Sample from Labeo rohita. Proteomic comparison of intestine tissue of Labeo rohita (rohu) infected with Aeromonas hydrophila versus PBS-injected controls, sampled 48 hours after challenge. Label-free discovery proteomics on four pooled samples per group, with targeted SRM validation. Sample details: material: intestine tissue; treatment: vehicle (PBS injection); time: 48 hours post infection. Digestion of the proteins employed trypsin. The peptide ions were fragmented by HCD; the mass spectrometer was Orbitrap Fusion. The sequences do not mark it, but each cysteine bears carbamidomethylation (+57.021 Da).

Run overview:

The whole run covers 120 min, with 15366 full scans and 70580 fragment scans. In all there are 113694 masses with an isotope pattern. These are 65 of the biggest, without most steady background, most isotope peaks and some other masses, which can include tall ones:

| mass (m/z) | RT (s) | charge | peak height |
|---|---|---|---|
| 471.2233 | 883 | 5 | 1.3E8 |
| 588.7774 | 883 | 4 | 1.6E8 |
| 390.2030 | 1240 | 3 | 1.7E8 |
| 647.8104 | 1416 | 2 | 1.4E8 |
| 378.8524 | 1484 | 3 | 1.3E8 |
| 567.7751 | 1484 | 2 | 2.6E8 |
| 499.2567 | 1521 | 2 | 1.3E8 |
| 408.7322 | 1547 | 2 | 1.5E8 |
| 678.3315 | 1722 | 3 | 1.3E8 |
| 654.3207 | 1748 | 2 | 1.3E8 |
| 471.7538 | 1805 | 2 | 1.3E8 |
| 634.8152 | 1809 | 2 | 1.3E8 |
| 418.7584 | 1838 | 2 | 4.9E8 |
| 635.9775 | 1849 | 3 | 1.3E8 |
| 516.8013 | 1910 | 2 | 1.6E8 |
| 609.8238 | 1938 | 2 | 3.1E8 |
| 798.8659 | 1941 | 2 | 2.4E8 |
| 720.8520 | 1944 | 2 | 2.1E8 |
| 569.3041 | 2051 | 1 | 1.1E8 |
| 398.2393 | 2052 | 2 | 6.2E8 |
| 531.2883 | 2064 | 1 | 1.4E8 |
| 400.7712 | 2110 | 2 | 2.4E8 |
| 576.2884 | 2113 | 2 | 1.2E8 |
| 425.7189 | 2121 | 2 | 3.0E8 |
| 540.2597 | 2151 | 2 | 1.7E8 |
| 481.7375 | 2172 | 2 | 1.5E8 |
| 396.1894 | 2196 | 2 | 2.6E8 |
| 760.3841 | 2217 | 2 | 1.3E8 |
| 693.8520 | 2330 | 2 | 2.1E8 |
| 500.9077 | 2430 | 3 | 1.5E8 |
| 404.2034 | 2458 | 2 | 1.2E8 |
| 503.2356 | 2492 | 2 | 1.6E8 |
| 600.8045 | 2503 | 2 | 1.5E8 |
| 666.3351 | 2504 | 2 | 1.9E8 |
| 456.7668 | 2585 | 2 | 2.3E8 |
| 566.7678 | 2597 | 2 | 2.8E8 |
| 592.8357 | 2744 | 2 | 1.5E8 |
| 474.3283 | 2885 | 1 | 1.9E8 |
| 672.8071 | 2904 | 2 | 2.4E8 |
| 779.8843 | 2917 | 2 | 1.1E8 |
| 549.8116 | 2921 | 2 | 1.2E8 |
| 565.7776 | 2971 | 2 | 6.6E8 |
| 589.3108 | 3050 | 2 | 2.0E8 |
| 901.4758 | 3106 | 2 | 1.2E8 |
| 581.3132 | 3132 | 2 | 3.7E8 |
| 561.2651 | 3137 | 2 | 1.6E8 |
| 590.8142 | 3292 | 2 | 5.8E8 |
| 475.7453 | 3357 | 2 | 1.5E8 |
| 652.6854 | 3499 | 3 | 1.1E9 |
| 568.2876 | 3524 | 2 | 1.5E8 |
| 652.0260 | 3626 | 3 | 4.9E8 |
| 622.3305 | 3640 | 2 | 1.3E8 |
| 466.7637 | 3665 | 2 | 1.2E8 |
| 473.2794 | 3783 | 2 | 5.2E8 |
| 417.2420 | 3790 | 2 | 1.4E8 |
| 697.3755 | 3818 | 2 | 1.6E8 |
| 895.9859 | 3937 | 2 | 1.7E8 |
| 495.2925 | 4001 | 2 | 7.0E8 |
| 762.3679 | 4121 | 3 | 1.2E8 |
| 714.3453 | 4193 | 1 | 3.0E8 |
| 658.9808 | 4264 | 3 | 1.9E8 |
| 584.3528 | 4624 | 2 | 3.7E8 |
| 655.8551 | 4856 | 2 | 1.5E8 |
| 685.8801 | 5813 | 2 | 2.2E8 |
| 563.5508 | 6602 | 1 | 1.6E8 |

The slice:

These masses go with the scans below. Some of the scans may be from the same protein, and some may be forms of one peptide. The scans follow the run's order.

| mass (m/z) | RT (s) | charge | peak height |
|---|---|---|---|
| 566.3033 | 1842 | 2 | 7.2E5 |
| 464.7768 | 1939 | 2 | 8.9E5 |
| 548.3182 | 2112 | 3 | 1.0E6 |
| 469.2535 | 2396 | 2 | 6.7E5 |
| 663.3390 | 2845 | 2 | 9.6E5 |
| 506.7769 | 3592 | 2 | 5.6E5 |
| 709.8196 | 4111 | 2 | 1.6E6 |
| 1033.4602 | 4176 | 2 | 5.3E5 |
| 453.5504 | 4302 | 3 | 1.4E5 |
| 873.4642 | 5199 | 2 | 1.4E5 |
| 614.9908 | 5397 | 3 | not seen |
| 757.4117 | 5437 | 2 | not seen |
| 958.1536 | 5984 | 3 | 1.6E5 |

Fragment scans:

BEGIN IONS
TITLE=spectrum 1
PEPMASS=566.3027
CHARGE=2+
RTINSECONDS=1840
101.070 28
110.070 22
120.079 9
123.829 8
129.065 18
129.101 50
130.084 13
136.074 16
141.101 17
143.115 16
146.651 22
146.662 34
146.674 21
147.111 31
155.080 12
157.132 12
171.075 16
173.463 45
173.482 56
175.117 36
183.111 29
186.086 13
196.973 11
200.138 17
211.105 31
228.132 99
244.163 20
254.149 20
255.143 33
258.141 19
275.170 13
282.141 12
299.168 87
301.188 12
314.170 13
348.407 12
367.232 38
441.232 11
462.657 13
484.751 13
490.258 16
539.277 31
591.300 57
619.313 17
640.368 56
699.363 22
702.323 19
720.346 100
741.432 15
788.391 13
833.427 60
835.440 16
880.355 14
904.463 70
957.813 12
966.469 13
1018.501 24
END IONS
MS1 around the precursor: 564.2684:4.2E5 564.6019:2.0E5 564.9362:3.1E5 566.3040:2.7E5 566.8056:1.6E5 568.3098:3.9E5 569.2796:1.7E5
Possible sequences:
#1 LNALETSQQK - 99%
Source protein: Uncharacterized protein (ROHU_029542, A0A498LYM5)
Peak identities: 101.07 Imm-Q | 129.10 y1-H2O | 130.08 y1-NH3 | 147.11 y1 | 186.09 internal NA | 200.14 a2 | 211.11 b2-NH3 | 228.13 b2 | 258.14 y2-NH3 | 275.17 y2 | 282.14 b3-NH3 | 299.17 b3 | 314.17 internal ALE | 490.26 y4 | 591.30 y5 | 720.35 y6 | 833.43 y7 | 904.46 y8 | 1018.50 y9

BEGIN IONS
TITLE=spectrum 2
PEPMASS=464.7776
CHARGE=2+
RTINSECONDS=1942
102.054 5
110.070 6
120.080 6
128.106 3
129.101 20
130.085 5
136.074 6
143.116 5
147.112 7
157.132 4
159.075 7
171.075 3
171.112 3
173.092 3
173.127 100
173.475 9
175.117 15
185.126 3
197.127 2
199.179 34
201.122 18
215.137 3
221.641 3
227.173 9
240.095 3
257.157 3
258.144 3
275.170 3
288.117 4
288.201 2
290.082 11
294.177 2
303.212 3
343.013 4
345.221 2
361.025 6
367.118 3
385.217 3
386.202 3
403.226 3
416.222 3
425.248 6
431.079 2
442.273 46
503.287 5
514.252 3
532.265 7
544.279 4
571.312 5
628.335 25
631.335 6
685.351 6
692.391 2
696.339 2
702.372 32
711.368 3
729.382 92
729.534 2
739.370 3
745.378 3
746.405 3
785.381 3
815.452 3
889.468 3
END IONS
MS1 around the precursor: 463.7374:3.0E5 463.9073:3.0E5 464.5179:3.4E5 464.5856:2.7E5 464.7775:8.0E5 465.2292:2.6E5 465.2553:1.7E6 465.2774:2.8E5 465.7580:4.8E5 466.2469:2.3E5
Possible sequences:
#1 LIAVEQQK - 99%
Source protein: Mitochondrial import inner membrane translocase subunit (H4Q32_002963, A0ABQ8MPC9)
Peak identities: 102.05 Imm-E | 129.10 y1-H2O | 130.09 y1-NH3 | 147.11 y1 | 199.18 a2 | 227.17 b2 | 257.16 y2-H2O | 258.14 y2-NH3 | 275.17 y2 | 385.22 y3-H2O | 386.20 y3-NH3 | 403.23 y3 | 514.25 y4-H2O | 532.27 y4 | 631.34 y5 | 685.35 y6-NH3 | 702.37 y6 | 815.45 y7

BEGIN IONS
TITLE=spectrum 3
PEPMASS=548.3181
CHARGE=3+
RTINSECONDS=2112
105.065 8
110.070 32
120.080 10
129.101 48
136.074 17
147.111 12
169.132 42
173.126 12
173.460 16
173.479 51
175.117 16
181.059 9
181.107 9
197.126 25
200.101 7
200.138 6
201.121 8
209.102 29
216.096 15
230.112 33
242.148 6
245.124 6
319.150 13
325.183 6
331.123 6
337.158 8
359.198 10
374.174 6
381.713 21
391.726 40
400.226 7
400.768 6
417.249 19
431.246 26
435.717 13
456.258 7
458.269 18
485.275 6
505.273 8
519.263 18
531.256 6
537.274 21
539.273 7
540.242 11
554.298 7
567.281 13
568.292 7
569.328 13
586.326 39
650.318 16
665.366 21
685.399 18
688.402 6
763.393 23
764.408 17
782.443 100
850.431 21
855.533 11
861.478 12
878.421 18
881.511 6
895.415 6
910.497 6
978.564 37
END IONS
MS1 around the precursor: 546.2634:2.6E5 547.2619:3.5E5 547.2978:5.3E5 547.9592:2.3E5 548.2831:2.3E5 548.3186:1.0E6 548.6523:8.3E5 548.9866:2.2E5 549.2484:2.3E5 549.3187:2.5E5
Possible sequences:
#1 HAQSLKPVPVQVSPR - 99%
Source protein: Steryl-sulfatase isoform X1 (ROHU_013677, A0A498L8T2)
Peak identities: 110.07 Imm-H | 169.13 internal PV-CO | 173.13 internal SL-CO | 175.12 y1 | 181.11 a2 | 197.13 internal PV | 200.10 internal AQ | 201.12 internal SL | 209.10 b2 | 216.10 internal QS | 319.15 b3-H2O | 325.18 internal PVQ | 337.16 b3 | 359.20 y3 | 381.71 b7^2+ | 391.73 y7^2+ | 431.25 b8^2+ | 458.27 y4 | 519.26 b5-H2O | 537.27 b5 | 586.33 y5 | 665.37 b6 | 685.40 y6 | 782.44 y7 | 861.48 b8 | 881.51 y8 | 978.56 y9

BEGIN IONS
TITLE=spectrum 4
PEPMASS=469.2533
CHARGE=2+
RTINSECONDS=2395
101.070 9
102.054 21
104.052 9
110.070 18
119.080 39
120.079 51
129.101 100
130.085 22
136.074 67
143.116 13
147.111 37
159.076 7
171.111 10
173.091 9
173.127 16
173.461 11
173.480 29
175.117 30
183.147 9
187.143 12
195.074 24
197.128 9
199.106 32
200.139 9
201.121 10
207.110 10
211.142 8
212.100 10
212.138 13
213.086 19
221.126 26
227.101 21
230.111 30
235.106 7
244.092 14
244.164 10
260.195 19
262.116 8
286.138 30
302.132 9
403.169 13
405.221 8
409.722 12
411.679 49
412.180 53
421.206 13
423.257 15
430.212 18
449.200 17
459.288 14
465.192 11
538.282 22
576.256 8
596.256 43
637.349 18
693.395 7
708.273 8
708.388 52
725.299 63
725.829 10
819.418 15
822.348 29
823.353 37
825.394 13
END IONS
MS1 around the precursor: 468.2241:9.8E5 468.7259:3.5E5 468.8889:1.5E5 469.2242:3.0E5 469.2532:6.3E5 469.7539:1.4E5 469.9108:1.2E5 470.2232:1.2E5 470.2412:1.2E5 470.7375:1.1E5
Possible sequences:
#1 TQAVDYIK - 99%
Source protein: NADPH--cytochrome P450 reductase (POR, A0A498LF62)
Peak identities: 101.07 Imm-Q | 129.10 y1-H2O | 130.09 y1-NH3 | 136.07 Imm-Y | 147.11 y1 | 212.10 b2-H2O | 213.09 b2-NH3 | 230.11 b2 | 260.20 y2 | 286.14 internal AVD | 409.72 y7-H2O^2+ | 423.26 y3 | 449.20 internal AVDY | 538.28 y4 | 637.35 y5 | 708.39 y6 | 819.42 y7-NH3

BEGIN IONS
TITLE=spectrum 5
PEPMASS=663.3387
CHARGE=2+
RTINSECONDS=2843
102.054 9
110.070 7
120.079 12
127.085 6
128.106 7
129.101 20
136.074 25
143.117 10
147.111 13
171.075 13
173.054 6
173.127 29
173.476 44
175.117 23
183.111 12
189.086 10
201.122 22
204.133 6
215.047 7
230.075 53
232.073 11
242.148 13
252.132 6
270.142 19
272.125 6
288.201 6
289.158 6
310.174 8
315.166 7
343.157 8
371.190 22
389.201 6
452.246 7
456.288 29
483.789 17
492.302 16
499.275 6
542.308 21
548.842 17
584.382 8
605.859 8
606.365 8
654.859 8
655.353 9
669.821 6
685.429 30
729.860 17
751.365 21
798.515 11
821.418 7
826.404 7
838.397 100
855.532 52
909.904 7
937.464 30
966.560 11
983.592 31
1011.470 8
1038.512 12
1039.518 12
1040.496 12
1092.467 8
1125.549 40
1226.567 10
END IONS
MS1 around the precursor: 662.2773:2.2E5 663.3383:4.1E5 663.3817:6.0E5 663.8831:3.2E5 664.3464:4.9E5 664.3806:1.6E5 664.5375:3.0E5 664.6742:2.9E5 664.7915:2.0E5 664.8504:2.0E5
Possible sequences:
#1 VTSTVSSFEVNR - 99%
Source protein: Tubulin-folding cofactor B (H4Q32_013949, A0ABQ8LUJ4)
Peak identities: 102.05 Imm-E | 120.08 Imm-F | 173.13 a2 | 175.12 y1 | 183.11 b2-H2O | 201.12 b2 | 270.14 b3-H2O | 289.16 y2 | 343.16 internal EVN | 371.19 b4-H2O | 389.20 b4 | 751.37 y6 | 838.40 y7 | 937.46 y8 | 1038.51 y9 | 1039.52 y9 iso1 | 1125.55 y10

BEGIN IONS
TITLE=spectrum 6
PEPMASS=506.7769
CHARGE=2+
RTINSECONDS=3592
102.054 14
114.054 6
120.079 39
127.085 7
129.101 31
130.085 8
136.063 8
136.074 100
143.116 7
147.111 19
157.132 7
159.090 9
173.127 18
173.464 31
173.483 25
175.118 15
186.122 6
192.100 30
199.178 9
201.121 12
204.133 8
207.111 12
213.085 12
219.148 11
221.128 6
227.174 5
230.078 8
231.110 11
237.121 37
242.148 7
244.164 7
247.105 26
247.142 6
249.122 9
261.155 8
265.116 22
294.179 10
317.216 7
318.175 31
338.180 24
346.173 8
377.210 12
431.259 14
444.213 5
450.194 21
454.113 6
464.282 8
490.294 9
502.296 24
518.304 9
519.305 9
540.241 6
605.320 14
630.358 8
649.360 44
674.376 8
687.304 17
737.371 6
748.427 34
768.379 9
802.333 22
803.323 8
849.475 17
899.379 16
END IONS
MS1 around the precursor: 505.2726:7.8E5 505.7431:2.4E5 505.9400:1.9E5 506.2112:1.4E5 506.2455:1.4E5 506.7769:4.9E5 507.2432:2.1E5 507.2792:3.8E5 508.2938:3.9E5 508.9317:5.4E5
Possible sequences:
#1 YTVFALGNK - 99%
Source protein: NADPH--cytochrome P450 reductase (POR, A0A498LF62)
Peak identities: 120.08 Imm-F | 129.10 y1-H2O | 130.09 y1-NH3 | 136.07 Imm-Y | 147.11 y1 | 173.13 internal TV-CO | 201.12 internal TV | 219.15 internal VF-CO | 237.12 a2 | 242.15 internal ALG | 247.11 b2-H2O | 247.14 internal VF | 261.16 y2 | 265.12 b2 | 318.18 y3 | 346.17 b3-H2O | 431.26 y4 | 502.30 y5 | 649.36 y6 | 748.43 y7 | 849.48 y8
Another precursor seems to contribute: IPDFSDYR, charge 2, m/z 506.74; its peaks: 175.12 y1 | 338.18 y2 | 540.24 y4 | 687.30 y5 | 802.33 y6 | 899.38 y7

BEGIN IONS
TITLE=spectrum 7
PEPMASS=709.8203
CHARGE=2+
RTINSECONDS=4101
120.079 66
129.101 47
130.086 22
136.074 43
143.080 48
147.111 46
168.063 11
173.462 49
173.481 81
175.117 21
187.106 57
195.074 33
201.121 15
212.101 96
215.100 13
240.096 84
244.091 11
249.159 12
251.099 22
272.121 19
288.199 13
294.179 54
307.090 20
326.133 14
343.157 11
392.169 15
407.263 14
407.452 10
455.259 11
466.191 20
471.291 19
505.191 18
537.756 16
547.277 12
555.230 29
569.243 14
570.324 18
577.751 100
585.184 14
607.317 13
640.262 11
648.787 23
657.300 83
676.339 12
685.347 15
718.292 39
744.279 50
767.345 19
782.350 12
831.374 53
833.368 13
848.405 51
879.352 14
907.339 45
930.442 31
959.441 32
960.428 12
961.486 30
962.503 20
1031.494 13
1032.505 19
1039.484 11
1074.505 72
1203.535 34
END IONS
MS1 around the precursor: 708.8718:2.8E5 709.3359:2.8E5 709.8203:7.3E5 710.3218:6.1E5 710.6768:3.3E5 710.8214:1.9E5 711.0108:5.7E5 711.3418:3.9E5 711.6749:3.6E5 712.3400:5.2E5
Possible sequences:
#1 DVGDTVLYYGCR with an M+1 precursor - 90%
Source protein: NADPH--cytochrome P450 reductase (POR, A0A498LF62)
Peak identities: 136.07 Imm-Y | 175.12 y1 | 187.11 a2 | 215.10 b2 | 272.12 b3 | 392.17 y3 | 555.23 y4 | 718.29 y5 | 831.37 y6 | 930.44 y7 | 1031.49 y8 | 1032.51 y8 iso1 | 1203.54 y10

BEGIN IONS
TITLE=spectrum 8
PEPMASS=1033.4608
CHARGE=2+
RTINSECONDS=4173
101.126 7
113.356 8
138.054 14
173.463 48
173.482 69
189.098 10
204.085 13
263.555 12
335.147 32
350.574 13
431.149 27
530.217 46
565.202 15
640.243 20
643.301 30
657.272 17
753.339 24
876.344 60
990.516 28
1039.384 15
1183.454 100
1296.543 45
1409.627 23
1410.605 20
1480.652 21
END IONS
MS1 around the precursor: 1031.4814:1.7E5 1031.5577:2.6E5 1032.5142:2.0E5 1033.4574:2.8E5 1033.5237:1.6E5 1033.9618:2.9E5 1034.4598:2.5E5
Possible sequences:
#1 LDNNEALLGSYPVDDDCR - 90%
Source protein: Tubulin-folding cofactor B (H4Q32_013949, A0ABQ8LUJ4)
Peak identities: 335.15 y2 | 565.20 y4 | 640.24 b6-NH3 | 657.27 b6 | 753.34 b7-NH3 | 876.34 y7 | 1183.45 y10 | 1296.54 y11 | 1409.63 y12 | 1480.65 y13

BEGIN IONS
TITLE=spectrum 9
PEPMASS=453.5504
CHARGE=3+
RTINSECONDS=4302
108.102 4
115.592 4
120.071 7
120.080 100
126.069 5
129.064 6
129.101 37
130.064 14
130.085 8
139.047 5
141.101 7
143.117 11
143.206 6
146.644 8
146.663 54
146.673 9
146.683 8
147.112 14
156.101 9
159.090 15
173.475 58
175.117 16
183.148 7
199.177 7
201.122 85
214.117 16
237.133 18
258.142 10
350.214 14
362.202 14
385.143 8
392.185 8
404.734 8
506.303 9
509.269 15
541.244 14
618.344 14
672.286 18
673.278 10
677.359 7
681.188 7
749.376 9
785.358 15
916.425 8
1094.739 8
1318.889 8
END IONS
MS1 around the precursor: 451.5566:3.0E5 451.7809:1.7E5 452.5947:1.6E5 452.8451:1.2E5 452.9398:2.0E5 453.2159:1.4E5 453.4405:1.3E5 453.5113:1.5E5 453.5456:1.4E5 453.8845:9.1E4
Possible sequences: no reliable match

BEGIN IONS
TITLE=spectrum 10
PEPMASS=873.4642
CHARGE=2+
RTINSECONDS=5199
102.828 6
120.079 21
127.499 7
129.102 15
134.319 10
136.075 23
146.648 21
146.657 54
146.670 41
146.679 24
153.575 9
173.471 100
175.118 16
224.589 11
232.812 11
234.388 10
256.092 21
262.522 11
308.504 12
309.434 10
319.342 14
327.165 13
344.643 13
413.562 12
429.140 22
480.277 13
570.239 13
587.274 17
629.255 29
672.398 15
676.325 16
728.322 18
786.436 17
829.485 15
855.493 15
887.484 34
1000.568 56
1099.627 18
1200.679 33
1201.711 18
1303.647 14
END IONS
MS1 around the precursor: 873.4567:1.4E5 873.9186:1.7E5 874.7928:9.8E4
Possible sequences:
#1 (+42.01)-MEGSVTVITNPTVTVR - 90%
Source protein: Tubulin-folding cofactor B (H4Q32_013949, A0ABQ8LUJ4)
Peak identities: 175.12 y1 | 429.14 b4-H2O | 629.26 b6-H2O | 672.40 y6 | 728.32 b7-H2O | 786.44 y7 | 887.48 y8 | 1000.57 y9 | 1099.63 y10 | 1200.68 y11

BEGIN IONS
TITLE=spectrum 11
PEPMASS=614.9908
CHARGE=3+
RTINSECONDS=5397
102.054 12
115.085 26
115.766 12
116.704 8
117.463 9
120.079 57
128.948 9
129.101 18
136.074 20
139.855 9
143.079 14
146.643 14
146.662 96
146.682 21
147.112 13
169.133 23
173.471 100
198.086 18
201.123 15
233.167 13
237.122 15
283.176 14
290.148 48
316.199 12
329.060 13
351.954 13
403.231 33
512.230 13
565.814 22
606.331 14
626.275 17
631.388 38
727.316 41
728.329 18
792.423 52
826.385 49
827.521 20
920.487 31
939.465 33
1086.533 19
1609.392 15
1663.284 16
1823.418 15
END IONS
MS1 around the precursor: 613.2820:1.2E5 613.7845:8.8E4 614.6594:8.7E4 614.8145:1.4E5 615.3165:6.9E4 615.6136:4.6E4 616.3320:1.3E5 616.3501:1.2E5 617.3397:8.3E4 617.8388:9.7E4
Possible sequences: none found

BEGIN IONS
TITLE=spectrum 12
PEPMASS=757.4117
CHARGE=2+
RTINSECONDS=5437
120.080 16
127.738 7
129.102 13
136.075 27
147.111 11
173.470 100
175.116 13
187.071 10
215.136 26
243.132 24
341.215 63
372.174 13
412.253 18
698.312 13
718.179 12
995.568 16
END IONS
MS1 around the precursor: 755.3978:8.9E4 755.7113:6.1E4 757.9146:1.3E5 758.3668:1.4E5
Possible sequences:
#1 IEEFLEEVLAPPK - 99%
Source protein: Chloride intracellular channel protein (H4Q32_015097, A0ABQ8LNK4)
Peak identities: 120.08 Imm-F | 129.10 y1-H2O | 147.11 y1 | 215.14 a2 | 243.13 b2 | 341.22 y3 | 372.17 b3 | 412.25 y4 | 995.57 y9

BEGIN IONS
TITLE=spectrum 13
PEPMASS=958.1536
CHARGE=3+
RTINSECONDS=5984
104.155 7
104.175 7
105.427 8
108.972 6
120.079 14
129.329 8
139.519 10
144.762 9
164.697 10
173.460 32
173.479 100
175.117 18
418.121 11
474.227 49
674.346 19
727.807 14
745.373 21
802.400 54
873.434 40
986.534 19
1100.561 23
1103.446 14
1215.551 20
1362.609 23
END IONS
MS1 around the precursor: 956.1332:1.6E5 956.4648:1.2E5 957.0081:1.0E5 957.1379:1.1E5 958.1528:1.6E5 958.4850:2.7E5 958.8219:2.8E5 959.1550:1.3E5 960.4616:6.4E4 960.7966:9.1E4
Possible sequences:
#1 VIDEPTSNMDIFPTVLNLAGASIPSDR - 90%
Source protein: Steryl-sulfatase isoform X1 (ROHU_013677, A0A498L8T2)
Peak identities: 120.08 Imm-F | 175.12 y1 | 474.23 y4 | 674.35 y6 | 745.37 y7 | 802.40 y8 | 873.43 y9 | 986.53 y10 | 1100.56 y11 | 1215.55 b11 | 1362.61 b12

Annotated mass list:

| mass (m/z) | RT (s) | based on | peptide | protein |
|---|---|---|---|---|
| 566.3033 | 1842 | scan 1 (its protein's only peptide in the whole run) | LNALETSQQK | Uncharacterized protein (A0A498LYM5) (rests on one peptide) |
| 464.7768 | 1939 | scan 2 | LIAVEQQK | Mitochondrial import inner membrane translocase subunit (A0ABQ8MPC9) |
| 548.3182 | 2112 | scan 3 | HAQSLKPVPVQVSPR | Steryl-sulfatase isoform X1 (A0A498L8T2) |
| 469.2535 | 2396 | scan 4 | TQAVDYIK | POR |
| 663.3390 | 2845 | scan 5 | VTSTVSSFEVNR | Tubulin-folding cofactor B (A0ABQ8LUJ4) |
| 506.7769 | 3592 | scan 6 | YTVFALGNK | POR |
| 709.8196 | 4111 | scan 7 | DVGDTVLYYGCR with an M+1 precursor | POR |
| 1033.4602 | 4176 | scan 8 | LDNNEALLGSYPVDDDCR | Tubulin-folding cofactor B (A0ABQ8LUJ4) |
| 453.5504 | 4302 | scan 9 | unknown | - |
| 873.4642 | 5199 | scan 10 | (+42.01)-MEGSVTVITNPTVTVR | Tubulin-folding cofactor B (A0ABQ8LUJ4) |
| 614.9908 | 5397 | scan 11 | unknown | - |
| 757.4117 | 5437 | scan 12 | IEEFLEEVLAPPK | Chloride intracellular channel protein (A0ABQ8LNK4) |
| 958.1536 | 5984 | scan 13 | VIDEPTSNMDIFPTVLNLAGASIPSDR | Steryl-sulfatase isoform X1 (A0A498L8T2) |

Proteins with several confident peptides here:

- Scans 3 and 13: 2 peptides of Steryl-sulfatase isoform X1 (ROHU_013677, A0A498L8T2). These scans cover residues 914-940 and 1058-1072 of its 1109 residues.
- Scans 4, 6 and 7: 3 peptides of NADPH--cytochrome P450 reductase (POR, A0A498LF62). These scans cover residues 153-161, 507-518 and 608-615 of its 629 residues.
- Scans 5, 8 and 10: 3 peptides of Tubulin-folding cofactor B (H4Q32_013949, A0ABQ8LUJ4). These scans cover residues 1-28 and 69-86 of its 405 residues.